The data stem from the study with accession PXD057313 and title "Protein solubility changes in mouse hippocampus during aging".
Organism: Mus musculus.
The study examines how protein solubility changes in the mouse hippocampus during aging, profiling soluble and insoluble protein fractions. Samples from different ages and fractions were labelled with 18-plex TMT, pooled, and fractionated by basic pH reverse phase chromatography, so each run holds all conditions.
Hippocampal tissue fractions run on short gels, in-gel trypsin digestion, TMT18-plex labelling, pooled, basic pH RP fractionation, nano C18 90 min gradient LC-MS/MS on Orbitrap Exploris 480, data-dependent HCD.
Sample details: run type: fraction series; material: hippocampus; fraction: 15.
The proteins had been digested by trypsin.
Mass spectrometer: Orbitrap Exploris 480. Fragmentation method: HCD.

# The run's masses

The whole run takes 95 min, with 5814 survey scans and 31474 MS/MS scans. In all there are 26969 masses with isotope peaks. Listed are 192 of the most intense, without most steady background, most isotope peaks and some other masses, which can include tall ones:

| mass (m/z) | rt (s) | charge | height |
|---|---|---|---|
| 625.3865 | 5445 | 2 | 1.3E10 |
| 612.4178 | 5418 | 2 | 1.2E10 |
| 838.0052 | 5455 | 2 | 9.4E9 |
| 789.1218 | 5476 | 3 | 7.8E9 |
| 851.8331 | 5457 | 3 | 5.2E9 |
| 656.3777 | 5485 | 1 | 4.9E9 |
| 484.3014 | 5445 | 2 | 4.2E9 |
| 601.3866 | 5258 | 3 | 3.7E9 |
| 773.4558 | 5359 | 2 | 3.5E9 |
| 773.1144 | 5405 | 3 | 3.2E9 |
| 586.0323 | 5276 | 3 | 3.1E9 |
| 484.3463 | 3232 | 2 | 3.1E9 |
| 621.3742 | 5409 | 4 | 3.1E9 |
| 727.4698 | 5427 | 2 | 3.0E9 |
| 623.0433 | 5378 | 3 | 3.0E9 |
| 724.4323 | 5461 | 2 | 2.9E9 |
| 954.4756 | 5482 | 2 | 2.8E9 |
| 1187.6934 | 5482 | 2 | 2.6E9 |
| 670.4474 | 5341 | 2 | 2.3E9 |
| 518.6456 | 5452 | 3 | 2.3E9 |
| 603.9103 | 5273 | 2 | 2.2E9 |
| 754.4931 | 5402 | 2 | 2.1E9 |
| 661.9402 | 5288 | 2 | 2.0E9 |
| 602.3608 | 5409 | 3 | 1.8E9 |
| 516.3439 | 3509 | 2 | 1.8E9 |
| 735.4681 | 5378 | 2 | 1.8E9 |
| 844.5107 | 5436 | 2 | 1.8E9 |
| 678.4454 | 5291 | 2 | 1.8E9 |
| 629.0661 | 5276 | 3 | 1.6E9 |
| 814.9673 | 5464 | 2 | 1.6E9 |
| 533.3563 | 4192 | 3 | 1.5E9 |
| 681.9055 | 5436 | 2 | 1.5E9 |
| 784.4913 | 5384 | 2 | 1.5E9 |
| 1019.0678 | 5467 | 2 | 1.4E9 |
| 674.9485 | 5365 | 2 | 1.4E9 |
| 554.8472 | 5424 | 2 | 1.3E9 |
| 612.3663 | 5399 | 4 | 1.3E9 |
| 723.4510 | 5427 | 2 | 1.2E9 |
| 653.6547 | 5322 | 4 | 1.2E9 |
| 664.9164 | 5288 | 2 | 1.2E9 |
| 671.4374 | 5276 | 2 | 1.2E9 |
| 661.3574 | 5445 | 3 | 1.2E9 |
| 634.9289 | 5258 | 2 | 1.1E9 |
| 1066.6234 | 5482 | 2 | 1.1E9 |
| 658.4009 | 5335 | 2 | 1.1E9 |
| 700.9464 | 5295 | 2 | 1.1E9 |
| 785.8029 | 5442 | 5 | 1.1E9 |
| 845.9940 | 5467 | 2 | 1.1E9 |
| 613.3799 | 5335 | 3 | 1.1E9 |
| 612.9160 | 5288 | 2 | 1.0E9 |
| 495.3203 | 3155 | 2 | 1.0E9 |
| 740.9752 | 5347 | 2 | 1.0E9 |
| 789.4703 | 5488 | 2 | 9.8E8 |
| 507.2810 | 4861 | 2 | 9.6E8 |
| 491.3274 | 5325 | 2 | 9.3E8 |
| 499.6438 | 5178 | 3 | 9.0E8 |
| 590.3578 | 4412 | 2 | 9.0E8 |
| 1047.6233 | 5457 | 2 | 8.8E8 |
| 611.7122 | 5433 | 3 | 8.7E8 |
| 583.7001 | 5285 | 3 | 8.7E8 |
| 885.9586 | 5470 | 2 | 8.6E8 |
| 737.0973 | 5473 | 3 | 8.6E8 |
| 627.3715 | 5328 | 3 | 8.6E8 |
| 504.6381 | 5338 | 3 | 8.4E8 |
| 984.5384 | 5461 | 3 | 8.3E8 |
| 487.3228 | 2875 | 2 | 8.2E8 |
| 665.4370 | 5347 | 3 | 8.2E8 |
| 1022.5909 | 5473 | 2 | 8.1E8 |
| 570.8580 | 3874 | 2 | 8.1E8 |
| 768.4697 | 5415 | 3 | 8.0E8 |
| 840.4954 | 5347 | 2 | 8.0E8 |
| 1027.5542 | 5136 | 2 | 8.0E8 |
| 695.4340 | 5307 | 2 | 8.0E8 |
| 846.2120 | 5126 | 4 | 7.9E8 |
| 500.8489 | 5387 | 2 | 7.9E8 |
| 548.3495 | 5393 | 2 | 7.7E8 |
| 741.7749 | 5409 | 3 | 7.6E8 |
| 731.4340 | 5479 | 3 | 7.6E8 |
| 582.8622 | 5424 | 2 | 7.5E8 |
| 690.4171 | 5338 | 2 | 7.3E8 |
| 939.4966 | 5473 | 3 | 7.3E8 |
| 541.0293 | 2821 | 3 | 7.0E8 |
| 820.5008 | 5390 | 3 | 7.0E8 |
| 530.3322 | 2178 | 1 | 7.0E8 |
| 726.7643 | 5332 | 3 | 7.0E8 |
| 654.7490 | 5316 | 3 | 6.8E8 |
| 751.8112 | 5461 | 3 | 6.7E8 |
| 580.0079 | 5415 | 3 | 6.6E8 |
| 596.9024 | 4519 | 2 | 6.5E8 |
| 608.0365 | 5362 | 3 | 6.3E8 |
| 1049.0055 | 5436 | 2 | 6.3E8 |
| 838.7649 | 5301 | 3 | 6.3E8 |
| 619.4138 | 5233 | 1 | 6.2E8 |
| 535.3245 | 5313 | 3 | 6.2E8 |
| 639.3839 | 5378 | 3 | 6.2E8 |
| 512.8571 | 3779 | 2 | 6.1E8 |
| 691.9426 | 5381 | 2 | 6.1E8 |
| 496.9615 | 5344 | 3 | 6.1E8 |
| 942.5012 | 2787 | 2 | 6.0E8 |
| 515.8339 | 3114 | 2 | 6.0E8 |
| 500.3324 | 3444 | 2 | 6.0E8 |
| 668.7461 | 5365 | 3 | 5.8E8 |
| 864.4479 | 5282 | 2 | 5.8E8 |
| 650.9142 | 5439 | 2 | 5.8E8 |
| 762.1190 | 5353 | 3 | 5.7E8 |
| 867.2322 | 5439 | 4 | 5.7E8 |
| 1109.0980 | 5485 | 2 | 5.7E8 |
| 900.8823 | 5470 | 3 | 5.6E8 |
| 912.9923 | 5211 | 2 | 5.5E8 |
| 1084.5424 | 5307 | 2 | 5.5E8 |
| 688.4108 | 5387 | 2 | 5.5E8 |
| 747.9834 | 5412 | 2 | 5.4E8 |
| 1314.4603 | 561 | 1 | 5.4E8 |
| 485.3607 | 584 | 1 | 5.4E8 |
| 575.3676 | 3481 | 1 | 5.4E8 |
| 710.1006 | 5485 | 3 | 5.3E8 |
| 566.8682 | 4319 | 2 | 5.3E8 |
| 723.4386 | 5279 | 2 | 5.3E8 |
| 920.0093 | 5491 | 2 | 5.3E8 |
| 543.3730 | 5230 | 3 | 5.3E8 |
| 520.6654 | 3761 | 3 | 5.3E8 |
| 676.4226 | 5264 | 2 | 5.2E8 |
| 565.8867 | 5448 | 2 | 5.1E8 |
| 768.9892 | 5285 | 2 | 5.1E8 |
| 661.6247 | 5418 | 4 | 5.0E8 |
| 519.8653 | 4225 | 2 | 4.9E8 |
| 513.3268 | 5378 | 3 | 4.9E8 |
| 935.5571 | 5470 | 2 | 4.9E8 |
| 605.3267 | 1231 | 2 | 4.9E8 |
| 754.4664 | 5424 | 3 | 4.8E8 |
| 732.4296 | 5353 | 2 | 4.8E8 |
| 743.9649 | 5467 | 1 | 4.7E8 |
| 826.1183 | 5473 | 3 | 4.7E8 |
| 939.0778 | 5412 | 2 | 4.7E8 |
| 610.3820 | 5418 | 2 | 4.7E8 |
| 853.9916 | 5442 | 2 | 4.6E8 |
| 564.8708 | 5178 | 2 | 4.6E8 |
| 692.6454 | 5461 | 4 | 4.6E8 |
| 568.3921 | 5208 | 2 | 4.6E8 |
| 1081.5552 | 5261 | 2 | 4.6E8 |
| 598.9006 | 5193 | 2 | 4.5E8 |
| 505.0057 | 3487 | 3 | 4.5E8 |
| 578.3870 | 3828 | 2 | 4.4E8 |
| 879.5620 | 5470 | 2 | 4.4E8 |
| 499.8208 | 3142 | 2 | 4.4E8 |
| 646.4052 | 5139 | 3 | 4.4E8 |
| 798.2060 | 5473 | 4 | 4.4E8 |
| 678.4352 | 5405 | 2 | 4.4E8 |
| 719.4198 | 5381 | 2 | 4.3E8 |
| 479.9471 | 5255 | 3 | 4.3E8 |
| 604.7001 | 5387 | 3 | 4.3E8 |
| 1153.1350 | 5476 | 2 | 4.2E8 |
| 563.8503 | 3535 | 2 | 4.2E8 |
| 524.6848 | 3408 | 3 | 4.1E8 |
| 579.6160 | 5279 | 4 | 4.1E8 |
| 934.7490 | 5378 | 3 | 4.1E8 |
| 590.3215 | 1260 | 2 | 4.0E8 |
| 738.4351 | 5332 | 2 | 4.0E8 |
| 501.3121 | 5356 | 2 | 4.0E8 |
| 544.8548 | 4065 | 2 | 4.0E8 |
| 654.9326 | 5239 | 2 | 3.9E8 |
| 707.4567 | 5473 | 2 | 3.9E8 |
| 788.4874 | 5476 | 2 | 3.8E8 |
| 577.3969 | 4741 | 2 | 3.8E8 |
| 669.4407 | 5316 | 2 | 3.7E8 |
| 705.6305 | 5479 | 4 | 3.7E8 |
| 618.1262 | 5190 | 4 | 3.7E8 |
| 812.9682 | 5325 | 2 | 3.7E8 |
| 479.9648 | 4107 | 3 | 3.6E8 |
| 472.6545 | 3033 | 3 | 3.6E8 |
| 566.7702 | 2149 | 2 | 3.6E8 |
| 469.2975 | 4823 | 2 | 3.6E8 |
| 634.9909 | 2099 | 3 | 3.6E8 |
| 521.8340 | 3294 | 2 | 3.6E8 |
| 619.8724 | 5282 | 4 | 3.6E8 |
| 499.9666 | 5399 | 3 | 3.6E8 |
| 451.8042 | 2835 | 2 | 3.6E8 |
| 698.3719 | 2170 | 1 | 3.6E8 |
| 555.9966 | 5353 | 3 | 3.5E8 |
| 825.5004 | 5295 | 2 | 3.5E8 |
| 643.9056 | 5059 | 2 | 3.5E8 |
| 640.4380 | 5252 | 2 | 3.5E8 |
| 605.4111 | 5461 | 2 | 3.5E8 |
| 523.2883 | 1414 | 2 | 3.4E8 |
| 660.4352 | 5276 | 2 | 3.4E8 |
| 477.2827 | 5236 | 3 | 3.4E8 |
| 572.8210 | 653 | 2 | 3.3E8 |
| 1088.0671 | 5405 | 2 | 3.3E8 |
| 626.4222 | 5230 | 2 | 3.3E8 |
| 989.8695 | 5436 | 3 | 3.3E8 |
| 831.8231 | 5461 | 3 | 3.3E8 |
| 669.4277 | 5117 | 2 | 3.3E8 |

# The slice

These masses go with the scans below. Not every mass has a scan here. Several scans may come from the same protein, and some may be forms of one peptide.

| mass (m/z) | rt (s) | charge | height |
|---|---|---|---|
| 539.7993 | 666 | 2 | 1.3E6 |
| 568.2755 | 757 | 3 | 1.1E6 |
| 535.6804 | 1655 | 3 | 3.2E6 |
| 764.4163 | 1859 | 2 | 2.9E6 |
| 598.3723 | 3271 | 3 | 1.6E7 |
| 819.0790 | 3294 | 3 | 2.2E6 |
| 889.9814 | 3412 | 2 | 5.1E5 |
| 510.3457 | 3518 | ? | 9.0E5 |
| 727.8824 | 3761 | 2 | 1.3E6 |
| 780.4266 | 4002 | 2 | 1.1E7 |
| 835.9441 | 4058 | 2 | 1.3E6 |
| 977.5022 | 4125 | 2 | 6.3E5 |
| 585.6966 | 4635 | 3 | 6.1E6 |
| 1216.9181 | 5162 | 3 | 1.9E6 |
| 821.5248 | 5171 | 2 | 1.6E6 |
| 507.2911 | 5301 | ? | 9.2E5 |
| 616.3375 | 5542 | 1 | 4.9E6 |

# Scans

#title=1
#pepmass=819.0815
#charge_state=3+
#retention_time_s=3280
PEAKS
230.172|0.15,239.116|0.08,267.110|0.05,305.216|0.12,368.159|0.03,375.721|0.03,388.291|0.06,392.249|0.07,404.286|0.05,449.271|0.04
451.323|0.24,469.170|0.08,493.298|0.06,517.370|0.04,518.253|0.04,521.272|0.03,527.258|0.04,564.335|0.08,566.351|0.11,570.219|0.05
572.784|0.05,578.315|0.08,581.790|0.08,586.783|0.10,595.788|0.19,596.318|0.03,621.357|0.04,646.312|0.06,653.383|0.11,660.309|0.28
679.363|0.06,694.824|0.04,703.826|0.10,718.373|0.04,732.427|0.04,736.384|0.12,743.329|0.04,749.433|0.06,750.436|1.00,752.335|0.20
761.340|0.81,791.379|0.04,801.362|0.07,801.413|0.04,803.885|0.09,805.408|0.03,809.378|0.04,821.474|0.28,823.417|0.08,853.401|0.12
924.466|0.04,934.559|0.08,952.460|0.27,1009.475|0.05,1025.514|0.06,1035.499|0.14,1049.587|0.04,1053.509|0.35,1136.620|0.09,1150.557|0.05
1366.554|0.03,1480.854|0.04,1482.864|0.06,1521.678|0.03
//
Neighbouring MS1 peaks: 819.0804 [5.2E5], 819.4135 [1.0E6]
Assigned peaks: y1 (451.323) | y2 (566.351) | y3 (653.383) | y4 (750.436) | y4^2 (375.721) | y5 (821.474) | y6 (934.559) | y7 (1049.587) | y8 (1136.620) | b2 (449.271) | b3 (578.315) | b4 (679.363) | b5 (736.384) | b6 (823.417) | b7 (952.460) | b8 (1053.509) | b9^2 (595.788) | b10^2 (660.309) | b11^2 (703.826) | b12 (1521.678) | b12^2 (761.340) | b14^2 (853.401) | y4-H2O (732.427) | b5-H2O (718.373) | b6-H2O (805.408) | b8-H2O (1035.499) | b9-H2O^2 (586.783) | b11-H2O^2 (694.824) | b12-H2O^2 (752.335) | a7 (924.466) | a8 (1025.514) | int TH (239.116) | int HE (267.110) | int ETH (368.159) | int HESD (469.170) | intact tag (305.216)
Proposed sequence: (tmtpro)-GSETGSETHESDLAPSDK(tmtpro) 99%

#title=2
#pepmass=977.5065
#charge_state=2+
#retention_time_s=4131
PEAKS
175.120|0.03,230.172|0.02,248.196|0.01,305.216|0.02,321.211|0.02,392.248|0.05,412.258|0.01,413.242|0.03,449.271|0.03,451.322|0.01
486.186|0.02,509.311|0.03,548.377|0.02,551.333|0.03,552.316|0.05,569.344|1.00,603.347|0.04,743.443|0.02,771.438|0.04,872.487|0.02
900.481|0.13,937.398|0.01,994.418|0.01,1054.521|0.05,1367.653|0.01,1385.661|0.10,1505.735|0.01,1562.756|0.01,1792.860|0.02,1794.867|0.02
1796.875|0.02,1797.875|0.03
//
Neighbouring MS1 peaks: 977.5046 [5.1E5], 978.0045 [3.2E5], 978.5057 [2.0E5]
Assigned peaks: y1 (175.120) | y5 (569.344) | y10 (1054.521) | y15 (1505.735) | y16 (1562.756) | b1 (392.248) | b2 (449.271) | b4 (603.347) | b6 (771.438) | b7 (900.481) | b12 (1385.661) | y5-H2O (551.333) | y5-NH3 (552.316) | b12-H2O (1367.653) | a6 (743.443) | a7 (872.487) | int PGSED (486.186) | intact tag (305.216)
Proposed sequence: (tmtpro)-SGPGPAEPGSEDPPLSR 90%

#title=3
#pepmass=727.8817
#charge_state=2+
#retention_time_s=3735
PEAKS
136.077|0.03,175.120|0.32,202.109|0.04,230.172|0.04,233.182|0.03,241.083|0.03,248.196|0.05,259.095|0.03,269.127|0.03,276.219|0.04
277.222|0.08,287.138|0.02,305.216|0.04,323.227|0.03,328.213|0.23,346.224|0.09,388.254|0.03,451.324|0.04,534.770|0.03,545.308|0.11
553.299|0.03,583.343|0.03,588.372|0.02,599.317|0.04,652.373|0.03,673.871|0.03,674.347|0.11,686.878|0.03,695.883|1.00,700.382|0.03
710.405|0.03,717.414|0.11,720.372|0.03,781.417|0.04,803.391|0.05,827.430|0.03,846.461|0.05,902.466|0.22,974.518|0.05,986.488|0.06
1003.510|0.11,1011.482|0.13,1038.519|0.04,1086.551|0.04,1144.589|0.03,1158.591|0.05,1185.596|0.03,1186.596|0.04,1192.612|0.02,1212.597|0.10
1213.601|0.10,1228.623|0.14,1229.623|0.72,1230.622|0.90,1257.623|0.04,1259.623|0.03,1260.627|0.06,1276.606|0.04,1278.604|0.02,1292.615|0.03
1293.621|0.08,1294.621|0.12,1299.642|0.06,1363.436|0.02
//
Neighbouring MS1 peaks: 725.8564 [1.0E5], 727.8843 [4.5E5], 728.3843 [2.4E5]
Assigned peaks: y1 (175.120) | y4 (545.308) | y5 (674.347) | y6 (803.391) | y7 (902.466) | y8 (1003.510) | b2 (553.299) | b3 (652.373) | b4 (781.417) | b6 (1038.519) | y2-NH3 (287.138) | y8-NH3 (986.488) | b3-CH4SO (588.372) | b4-CH4SO (717.414) | b5-CH4SO (846.461) | b6-CH4SO (974.518) | precursor-CH4SO^2 (695.883) | intact tag (305.216)
Proposed sequence: (tmtpro)-M(ox)TVEEQLER 99%

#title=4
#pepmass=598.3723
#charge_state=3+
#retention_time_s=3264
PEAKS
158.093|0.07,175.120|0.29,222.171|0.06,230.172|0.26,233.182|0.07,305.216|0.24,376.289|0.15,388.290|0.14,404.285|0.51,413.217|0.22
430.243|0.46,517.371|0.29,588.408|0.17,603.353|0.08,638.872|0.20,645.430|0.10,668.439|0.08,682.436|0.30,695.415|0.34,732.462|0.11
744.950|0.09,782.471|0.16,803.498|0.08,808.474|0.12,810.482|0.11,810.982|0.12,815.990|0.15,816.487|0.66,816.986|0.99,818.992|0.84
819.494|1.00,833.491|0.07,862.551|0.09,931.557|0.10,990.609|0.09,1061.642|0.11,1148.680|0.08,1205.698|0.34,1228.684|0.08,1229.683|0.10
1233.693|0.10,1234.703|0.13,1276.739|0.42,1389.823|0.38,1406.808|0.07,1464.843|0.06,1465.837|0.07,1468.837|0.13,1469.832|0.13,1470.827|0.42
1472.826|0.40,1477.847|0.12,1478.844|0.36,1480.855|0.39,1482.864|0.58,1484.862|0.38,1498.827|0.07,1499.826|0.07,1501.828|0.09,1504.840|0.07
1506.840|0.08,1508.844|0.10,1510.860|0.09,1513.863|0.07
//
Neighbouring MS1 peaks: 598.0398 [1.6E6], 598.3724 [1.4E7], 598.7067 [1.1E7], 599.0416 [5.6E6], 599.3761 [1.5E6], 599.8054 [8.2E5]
Assigned peaks: y1 (175.120) | y4 (430.243) | y5 (862.551) | y6 (990.609) | y7 (1061.642) | y8 (1148.680) | y9 (1205.698) | y9^2 (603.353) | y10 (1276.739) | y10^2 (638.872) | y11 (1389.823) | y11^2 (695.415) | b1 (404.285) | b2 (517.371) | b3 (588.408) | b4 (645.430) | b5 (732.462) | b6 (803.498) | b7 (931.557) | b8^2 (682.436) | y1-NH3 (158.093) | y4-NH3 (413.217) | a1 (376.289) | intact tag (305.216)
Proposed sequence: (tmtpro)-VLAGSAQK(tmtpro)PASR 99%

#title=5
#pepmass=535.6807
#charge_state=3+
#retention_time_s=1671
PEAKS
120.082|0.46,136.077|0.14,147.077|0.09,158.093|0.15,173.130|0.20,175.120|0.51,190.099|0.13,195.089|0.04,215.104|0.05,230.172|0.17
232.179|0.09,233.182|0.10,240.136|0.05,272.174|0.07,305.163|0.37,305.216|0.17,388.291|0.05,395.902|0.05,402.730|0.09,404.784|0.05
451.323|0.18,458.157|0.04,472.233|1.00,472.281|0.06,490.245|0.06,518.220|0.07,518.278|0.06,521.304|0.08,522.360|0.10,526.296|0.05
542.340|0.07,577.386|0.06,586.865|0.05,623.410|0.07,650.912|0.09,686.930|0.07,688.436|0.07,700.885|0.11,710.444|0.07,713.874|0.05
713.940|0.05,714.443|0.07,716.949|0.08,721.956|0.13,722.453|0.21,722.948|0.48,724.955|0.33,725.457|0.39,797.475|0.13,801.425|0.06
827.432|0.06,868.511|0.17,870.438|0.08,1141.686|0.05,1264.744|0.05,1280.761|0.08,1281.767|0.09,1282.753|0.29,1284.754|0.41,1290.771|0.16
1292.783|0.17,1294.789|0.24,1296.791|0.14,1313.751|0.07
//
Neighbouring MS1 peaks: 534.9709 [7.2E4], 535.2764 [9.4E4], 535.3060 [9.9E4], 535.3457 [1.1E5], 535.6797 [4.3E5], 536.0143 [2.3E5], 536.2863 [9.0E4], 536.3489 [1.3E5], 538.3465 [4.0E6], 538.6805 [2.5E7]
Assigned peaks: y1 (451.323) | y2 (522.360) | y3 (623.410) | y4 (710.444) | y5 (797.475) | y6 (868.511) | b2^2 (404.784) | b5^2 (542.340) | intact tag (305.216)
Proposed sequence: (tmtpro)-K(tmtpro)ASSTAK(tmtpro) 90%

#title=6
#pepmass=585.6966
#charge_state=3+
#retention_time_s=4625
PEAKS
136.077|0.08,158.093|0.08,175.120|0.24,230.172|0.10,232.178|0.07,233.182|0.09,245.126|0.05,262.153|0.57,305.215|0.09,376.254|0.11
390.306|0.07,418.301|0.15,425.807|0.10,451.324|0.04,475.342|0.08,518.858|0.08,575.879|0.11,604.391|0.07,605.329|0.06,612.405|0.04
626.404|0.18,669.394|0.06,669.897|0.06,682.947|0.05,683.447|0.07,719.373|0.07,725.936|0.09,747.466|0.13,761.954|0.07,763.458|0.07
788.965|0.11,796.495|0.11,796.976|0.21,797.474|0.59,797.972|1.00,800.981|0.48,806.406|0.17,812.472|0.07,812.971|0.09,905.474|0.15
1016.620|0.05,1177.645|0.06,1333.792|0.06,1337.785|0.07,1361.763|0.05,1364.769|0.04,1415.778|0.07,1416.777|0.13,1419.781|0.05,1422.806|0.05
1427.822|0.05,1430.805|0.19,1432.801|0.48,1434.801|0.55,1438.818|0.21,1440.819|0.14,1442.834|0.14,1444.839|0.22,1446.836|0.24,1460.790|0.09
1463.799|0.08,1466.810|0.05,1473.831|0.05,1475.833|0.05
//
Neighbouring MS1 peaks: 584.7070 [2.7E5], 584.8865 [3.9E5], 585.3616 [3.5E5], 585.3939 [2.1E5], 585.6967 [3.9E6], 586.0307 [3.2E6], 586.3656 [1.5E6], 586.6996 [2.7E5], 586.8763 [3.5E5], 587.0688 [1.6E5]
Assigned peaks: y1 (175.120) | y2 (262.153) | y5 (605.329) | y6 (719.373) | y7 (806.406) | y8 (905.474) | y9 (1337.785) | y9^2 (669.394) | b1 (418.301) | b2^2 (425.807) | b3^2 (475.342) | b4^2 (518.858) | b5^2 (575.879) | b6^2 (626.404) | b7^2 (682.947) | b8^2 (747.466) | y1-NH3 (158.093) | y2-NH3 (245.126) | a1 (390.306) | intact tag (305.215) | y9^2 isotope (669.897) | b7^2 isotope (683.447)
Proposed sequence: (tmtpro)-IK(tmtpro)VSNTLESR 99%

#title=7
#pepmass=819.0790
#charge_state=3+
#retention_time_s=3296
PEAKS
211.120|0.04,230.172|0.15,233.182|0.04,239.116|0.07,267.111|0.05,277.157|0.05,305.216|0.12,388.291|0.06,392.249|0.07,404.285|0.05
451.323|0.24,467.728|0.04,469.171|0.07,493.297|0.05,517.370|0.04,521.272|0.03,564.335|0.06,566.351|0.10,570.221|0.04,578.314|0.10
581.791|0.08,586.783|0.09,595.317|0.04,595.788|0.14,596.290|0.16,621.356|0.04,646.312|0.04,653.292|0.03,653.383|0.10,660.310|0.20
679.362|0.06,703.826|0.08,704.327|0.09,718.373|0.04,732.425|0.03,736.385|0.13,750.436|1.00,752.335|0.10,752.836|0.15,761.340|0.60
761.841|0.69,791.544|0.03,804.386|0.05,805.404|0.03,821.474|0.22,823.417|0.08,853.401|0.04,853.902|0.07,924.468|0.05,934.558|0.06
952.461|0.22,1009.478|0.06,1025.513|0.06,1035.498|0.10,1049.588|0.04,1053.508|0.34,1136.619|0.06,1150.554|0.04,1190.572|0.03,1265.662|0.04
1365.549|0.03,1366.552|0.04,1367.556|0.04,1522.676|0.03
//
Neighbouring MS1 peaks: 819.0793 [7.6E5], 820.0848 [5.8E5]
The same precursor as scan 1 and at about the same time. Shared peaks include scan 1's y1, y2, y3, y4, y5, y6, y7 and y8.
Assigned peaks: y1 (451.323) | y2 (566.351) | y3 (653.383) | y4 (750.436) | y5 (821.474) | y6 (934.558) | y7 (1049.588) | y8 (1136.619) | y9 (1265.662) | b3 (578.314) | b4 (679.362) | b5 (736.385) | b6 (823.417) | b7 (952.461) | b8 (1053.508) | b9 (1190.572) | b9^2 (595.788) | b10^2 (660.310) | b11^2 (703.826) | b12^2 (761.340) | b14^2 (853.401) | y4-H2O (732.425) | b5-H2O (718.373) | b6-H2O (805.404) | b8-H2O (1035.498) | b9-H2O^2 (586.783) | b12-H2O^2 (752.335) | a7 (924.468) | a8 (1025.513) | int TH-CO (211.120) | int TH (239.116) | int HE (267.111) | int HESD (469.171) | intact tag (305.216) | b9^2 isotope (596.290) | b11^2 isotope (704.327) | b12-H2O^2 isotope (752.836) | b12^2 isotope (761.841) | b14^2 isotope (853.902)
Proposed sequence: (tmtpro)-GSETGSETHESDLAPSDK(tmtpro) 99%

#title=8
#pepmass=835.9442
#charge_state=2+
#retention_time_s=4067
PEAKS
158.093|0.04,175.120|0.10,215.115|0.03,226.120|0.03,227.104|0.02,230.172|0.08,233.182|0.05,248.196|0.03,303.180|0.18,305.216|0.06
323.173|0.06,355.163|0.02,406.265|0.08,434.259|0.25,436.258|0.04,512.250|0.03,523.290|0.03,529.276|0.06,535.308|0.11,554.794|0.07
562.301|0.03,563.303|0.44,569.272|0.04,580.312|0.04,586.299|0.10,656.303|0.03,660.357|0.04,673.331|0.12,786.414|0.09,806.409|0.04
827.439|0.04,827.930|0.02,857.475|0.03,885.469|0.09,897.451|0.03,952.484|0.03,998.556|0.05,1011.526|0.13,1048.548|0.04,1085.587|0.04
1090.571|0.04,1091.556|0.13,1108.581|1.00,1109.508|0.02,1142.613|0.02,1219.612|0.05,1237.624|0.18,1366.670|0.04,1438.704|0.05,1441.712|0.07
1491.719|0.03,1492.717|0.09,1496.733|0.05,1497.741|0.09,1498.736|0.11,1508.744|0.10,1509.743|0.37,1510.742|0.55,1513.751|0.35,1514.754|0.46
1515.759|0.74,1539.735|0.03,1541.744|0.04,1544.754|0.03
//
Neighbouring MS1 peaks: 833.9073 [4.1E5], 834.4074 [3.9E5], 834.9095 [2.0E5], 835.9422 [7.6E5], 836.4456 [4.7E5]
Assigned peaks: y1 (175.120) | y3 (303.180) | y5 (529.276) | y6 (586.299) | y7 (673.331) | y8 (786.414) | y10 (1011.526) | y11 (1108.581) | y11^2 (554.794) | y12 (1237.624) | b1 (434.259) | b2 (563.303) | b3 (660.357) | b5 (885.469) | b6 (998.556) | b7 (1085.587) | b8 (1142.613) | y1-NH3 (158.093) | y2-NH3 (215.115) | y5-NH3 (512.250) | y6-NH3 (569.272) | y7-NH3 (656.303) | y9-NH3 (897.451) | y11-H2O (1090.571) | y11-NH3 (1091.556) | y12-H2O (1219.612) | a1 (406.265) | a2 (535.308) | a5 (857.475) | int PQ (226.120) | int EP (227.104) | int PPQ (323.173) | int GPEA (355.163) | int PPQL (436.258) | int PPQLS (523.290) | int PPQLSG (580.312) | intact tag (305.216)
Proposed sequence: (tmtpro)-EEPPQLSGPEAGR 99%

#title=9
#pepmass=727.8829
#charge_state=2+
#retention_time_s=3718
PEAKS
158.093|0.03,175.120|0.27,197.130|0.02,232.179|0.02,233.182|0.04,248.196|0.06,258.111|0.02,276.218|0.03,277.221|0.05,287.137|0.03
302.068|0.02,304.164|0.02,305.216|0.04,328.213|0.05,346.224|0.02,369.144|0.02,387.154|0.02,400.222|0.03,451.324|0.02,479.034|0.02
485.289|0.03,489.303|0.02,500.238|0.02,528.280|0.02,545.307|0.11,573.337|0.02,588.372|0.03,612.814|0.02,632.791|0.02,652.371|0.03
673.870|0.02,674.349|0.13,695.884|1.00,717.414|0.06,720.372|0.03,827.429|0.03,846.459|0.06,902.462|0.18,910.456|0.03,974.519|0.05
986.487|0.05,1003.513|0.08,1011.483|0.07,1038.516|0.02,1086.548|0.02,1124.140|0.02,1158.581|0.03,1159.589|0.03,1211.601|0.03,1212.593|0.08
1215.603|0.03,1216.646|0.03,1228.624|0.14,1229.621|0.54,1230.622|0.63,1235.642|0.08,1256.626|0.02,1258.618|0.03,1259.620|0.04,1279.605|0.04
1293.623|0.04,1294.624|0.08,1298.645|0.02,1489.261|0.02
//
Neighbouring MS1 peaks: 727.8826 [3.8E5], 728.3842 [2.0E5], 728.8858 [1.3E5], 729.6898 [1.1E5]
The same precursor as scan 3 and at about the same time. Recurring here: that scan's b3, b6, y1, y4, y5, y7 and y8.
Assigned peaks: y1 (175.120) | y2 (304.164) | y4 (545.307) | y5 (674.349) | y7 (902.462) | y8 (1003.513) | b3 (652.371) | b5 (910.456) | b6 (1038.516) | y1-NH3 (158.093) | y2-NH3 (287.137) | y3-NH3 (400.222) | y4-NH3 (528.280) | y8-NH3 (986.487) | b2-CH4SO (489.303) | b3-CH4SO (588.372) | b4-CH4SO (717.414) | b5-CH4SO (846.459) | b6-CH4SO (974.519) | b8-CH4SO (1216.646) | precursor-CH4SO^2 (695.884) | int EEQ-H2O (369.144) | int EEQ (387.154) | int EEQL (500.238) | intact tag (305.216)
Proposed sequence: (tmtpro)-M(ox)TVEEQLER 99%

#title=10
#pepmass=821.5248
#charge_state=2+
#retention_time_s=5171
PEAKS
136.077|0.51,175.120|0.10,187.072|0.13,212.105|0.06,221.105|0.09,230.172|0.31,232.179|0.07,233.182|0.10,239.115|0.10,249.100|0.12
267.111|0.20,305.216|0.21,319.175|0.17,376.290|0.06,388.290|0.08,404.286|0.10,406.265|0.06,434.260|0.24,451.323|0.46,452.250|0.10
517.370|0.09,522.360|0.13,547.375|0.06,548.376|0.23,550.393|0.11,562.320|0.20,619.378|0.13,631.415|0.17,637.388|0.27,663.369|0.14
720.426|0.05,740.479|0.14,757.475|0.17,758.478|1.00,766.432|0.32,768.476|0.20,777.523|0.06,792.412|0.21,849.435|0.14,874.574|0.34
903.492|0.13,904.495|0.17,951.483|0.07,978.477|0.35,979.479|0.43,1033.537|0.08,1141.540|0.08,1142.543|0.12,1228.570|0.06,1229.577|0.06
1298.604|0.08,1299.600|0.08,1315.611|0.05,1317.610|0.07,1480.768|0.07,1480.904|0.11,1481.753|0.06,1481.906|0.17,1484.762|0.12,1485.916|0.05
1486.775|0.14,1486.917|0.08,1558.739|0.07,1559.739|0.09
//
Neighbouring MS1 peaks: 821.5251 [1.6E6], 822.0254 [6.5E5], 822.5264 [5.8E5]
Assigned peaks: y1 (451.323) | y2 (550.393) | y4 (777.523) | y5 (874.574) | b1 (404.286) | b2 (517.370) | b3 (631.415) | b4 (768.476) | a1 (376.290) | a4 (740.479) | intact tag (305.216)
Proposed sequence: (tmtpro)-VLNHPNIVK(tmtpro) 99%

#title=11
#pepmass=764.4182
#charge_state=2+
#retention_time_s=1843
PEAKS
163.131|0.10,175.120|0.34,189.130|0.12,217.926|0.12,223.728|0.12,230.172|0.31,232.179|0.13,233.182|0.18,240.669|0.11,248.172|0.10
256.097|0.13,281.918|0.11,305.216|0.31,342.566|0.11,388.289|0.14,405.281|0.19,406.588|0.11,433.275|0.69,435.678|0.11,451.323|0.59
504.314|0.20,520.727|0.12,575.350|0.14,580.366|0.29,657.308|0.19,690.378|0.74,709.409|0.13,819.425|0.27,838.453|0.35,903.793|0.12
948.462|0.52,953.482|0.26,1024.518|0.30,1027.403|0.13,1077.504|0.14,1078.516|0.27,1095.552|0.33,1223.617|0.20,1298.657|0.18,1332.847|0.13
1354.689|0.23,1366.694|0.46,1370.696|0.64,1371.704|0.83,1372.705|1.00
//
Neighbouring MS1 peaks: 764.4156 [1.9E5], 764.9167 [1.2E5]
Assigned peaks: y1 (451.323) | y2 (580.366) | y3 (709.409) | y4 (838.453) | y5 (953.482) | y6 (1024.518) | y7 (1095.552) | b1 (433.275) | b2 (504.314) | b3 (575.350) | b4 (690.378) | b5 (819.425) | b6 (948.462) | b7 (1077.504) | a1 (405.281) | intact tag (305.216)
Proposed sequence: (tmtpro)-QAADEEEK(tmtpro) 99%

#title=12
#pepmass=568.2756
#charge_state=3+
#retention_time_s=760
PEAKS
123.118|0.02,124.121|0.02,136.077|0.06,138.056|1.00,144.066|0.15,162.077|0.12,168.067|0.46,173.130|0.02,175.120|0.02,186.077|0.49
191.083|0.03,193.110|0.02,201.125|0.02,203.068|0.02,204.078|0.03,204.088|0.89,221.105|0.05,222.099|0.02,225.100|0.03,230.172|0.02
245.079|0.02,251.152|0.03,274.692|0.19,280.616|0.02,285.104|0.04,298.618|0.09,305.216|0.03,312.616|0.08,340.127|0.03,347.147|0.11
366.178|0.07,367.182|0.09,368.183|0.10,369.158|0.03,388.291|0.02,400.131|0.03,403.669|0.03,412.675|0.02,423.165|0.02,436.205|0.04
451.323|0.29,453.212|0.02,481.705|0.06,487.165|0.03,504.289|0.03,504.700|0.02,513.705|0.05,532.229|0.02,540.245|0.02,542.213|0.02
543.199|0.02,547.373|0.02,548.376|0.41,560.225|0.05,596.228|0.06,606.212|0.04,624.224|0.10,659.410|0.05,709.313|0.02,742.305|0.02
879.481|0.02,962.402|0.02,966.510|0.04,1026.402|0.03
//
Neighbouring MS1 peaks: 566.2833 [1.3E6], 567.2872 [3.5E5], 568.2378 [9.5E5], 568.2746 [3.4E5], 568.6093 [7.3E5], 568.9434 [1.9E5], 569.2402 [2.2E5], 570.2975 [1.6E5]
Assigned peaks: y1 (451.323) | y2 (548.376) | y2^2 (274.692) | b8 (1026.402) | b8^2 (513.705) | y3-H2O (659.410) | b8-H2O^2 (504.700) | immonium Y (136.077) | intact tag (305.216)
Proposed sequence: (ac)-MSRPYDSM(ox)EPK(tmtpro) 65% / (ac)-M(ox)SRPYDSMEPK(tmtpro) 15%
Same sequence; the site is what is uncertain.

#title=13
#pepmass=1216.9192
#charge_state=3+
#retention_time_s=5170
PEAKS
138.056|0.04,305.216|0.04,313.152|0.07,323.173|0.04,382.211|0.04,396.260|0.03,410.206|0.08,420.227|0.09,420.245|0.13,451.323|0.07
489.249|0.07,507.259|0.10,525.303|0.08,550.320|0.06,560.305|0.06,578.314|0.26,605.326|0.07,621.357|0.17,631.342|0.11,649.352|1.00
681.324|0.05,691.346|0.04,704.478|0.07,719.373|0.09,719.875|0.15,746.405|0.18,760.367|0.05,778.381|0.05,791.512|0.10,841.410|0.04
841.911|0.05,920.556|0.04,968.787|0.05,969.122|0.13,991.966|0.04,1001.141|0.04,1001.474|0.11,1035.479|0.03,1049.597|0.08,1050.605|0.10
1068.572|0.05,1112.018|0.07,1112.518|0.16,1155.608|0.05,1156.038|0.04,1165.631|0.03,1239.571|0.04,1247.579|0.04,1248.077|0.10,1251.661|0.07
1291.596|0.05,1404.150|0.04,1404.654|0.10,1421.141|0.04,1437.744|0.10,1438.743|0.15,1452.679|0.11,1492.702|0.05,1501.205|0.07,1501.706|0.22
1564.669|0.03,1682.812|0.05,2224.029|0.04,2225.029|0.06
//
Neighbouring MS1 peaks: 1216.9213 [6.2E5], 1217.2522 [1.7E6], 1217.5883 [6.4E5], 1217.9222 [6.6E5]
Assigned peaks: y1 (451.323) | y3 (704.478) | y4 (791.512) | y4^2 (396.260) | y5 (920.556) | y6 (1049.597) | y6^2 (525.303) | y8 (1251.661) | y9 (1437.744) | y9^2 (719.373) | y11^2 (841.410) | y17^2 (1112.018) | y20^2 (1247.579) | b1 (420.245) | b3 (578.314) | b4 (649.352) | b5 (746.405) | b8 (1068.572) | b9 (1155.608) | b3-H2O (560.305) | b4-H2O (631.342) | a3 (550.320) | a4 (621.357) | int PQS (313.152) | int PPQ (323.173) | int PPQS (410.206) | int PPPQ (420.227) | int PPPQS (507.259) | intact tag (305.216) | y9^2 isotope (719.875) | y11^2 isotope (841.911) | y6 isotope (1050.605) | y17^2 isotope (1112.518) | y20^2 isotope (1248.077) | y9 isotope (1438.743)
Proposed sequence: (tmtpro)-DGTAPPPQSPSSPGSGQDEDWSDEESPRK(tmtpro) 99%

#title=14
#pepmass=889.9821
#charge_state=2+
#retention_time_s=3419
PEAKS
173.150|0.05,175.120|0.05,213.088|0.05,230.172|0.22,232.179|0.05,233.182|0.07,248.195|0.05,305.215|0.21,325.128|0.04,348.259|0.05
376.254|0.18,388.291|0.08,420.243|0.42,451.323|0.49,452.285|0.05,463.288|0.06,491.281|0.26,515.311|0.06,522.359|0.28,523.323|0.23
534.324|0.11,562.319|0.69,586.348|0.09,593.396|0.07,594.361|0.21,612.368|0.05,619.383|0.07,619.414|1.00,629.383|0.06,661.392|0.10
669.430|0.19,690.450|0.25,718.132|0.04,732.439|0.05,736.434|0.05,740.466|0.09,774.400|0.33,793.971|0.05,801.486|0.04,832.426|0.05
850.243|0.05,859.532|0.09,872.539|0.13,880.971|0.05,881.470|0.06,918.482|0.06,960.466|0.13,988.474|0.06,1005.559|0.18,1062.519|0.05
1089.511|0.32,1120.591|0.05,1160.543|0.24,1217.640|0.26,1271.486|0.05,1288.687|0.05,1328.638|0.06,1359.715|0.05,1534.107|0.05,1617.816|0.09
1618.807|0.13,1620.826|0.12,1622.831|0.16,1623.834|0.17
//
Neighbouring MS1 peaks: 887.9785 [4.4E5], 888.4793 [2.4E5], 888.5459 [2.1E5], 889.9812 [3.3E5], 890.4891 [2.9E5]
Assigned peaks: y1 (451.323) | y2 (522.359) | y3 (619.414) | y4 (690.450) | y7 (1005.559) | y8 (1120.591) | y9 (1217.640) | y10 (1288.687) | y11 (1359.715) | b1 (420.243) | b2 (491.281) | b3 (562.319) | b5 (774.400) | b7 (960.466) | b8 (1089.511) | b9 (1160.543) | b11 (1328.638) | y5-H2O (801.486) | a2 (463.288) | a3 (534.324) | precursor-H2O^2 (880.971) | precursor-NH3^2 (881.470) | int PD (213.088) | intact tag (305.215)
Proposed sequence: (tmtpro)-DAAPDGEEAPAK(tmtpro) 99%

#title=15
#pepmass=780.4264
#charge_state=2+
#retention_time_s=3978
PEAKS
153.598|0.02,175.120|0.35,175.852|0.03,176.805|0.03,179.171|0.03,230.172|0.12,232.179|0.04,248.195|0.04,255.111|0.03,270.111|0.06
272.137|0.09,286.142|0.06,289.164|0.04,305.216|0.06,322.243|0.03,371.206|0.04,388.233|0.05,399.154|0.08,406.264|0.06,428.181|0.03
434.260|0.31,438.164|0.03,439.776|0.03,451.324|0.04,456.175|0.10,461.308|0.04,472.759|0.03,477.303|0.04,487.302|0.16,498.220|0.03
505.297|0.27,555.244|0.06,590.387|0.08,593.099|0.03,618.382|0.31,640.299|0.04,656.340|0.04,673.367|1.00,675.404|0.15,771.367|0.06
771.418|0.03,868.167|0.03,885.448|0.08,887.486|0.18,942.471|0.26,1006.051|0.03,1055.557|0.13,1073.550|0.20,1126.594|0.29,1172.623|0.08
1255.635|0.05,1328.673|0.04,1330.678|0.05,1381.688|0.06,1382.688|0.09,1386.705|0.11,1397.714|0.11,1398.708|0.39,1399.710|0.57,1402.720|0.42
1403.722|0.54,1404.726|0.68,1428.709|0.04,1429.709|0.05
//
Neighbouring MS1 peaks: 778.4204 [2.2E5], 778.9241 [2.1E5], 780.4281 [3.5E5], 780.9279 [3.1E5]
Assigned peaks: y1 (175.120) | y2 (289.164) | y3 (388.233) | y4 (487.302) | y6 (673.367) | y8 (885.448) | y9 (942.471) | y10 (1055.557) | y11 (1126.594) | b1 (434.260) | b2 (505.297) | b3 (618.382) | b4 (675.404) | b6 (887.486) | b8 (1073.550) | b9 (1172.623) | y2-NH3 (272.137) | y3-NH3 (371.206) | y6-NH3 (656.340) | y7-NH3 (771.367) | a1 (406.264) | a2 (477.303) | a3 (590.387) | precursor-H2O^2 (771.418) | int GPD (270.111) | int GEV (286.142) | int PDGE (399.154) | int PDGEV (498.220) | intact tag (305.216)
Proposed sequence: (tmtpro)-EAIGPDGEVVNR 99%

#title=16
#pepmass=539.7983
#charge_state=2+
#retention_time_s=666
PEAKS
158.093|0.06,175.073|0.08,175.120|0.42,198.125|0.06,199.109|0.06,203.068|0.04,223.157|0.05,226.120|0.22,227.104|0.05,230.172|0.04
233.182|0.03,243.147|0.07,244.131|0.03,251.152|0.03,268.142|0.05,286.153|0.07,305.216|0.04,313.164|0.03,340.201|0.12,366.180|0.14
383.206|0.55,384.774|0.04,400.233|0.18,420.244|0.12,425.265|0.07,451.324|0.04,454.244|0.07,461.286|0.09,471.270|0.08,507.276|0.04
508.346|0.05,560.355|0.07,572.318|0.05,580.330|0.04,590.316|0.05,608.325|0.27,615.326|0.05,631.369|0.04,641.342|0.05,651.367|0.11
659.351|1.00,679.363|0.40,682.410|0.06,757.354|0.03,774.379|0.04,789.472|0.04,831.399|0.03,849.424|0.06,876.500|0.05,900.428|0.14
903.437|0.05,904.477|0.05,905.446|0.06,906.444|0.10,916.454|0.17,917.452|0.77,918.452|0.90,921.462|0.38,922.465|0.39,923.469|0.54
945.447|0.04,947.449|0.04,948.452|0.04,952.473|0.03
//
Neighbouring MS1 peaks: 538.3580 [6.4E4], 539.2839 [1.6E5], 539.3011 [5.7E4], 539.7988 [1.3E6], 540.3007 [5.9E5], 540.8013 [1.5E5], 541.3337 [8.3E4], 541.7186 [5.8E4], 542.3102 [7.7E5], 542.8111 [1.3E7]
Assigned peaks: y1 (175.120) | y3 (400.233) | y4 (471.270) | y5 (572.318) | y6 (659.351) | b1 (420.244) | b2 (507.276) | b3 (608.325) | b4 (679.363) | b6 (904.477) | y1-NH3 (158.093) | y2-NH3 (286.153) | y3-NH3 (383.206) | y4-NH3 (454.244) | y6-H2O (641.342) | b3-H2O (590.316) | a3 (580.330) | a4 (651.367) | intact tag (305.216)
Proposed sequence: (tmtpro)-DSTAPQR 99%

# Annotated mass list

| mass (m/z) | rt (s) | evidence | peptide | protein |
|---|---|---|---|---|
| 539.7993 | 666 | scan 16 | (tmtpro)-DSTAPQR | a variant or close relative of Mark2 |
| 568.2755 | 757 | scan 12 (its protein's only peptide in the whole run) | (ac)-MSRPYDSM(ox)EPK(tmtpro) (site uncertain) | Drc3 (rests on one peptide) |
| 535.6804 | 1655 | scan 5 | (tmtpro)-K(tmtpro)ASSTAK(tmtpro) | Mark2 |
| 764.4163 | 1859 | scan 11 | (tmtpro)-QAADEEEK(tmtpro) | Prrc2a |
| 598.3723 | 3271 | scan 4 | (tmtpro)-VLAGSAQK(tmtpro)PASR | Pdha1 |
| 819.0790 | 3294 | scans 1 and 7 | (tmtpro)-GSETGSETHESDLAPSDK(tmtpro) | Prrc2a |
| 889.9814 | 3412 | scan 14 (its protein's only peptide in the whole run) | (tmtpro)-DAAPDGEEAPAK(tmtpro) | Mtrr (rests on one peptide) |
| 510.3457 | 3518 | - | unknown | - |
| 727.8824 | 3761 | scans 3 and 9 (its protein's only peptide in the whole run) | (tmtpro)-M(ox)TVEEQLER | Plekha5 (rests on one peptide) |
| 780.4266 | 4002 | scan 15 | (tmtpro)-EAIGPDGEVVNR | Caskin1 |
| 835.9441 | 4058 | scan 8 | (tmtpro)-EEPPQLSGPEAGR | Prrc2a |
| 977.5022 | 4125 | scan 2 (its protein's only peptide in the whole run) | (tmtpro)-SGPGPAEPGSEDPPLSR | Egln1 (rests on one peptide) |
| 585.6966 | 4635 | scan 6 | (tmtpro)-IK(tmtpro)VSNTLESR | Atp6v1e1 (or a close relative) |
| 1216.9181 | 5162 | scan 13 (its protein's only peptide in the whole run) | (tmtpro)-DGTAPPPQSPSSPGSGQDEDWSDEESPRK(tmtpro) | Pacsin3 (rests on one peptide) |
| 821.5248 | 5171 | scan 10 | (tmtpro)-VLNHPNIVK(tmtpro) | Mark2 |
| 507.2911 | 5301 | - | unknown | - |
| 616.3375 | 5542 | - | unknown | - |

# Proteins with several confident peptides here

- Scans 1, 7, 8 and 11: 3 peptides of Protein PRRC2A (Prrc2a, Q7TSC1). These scans cover residues 812-819, 891-903 and 1103-1120 of its 2158 residues.
- Scans 5, 10 and 16: 3 peptides of Serine/threonine-protein kinase MARK2 (Mark2, Q05512) or of its close relatives.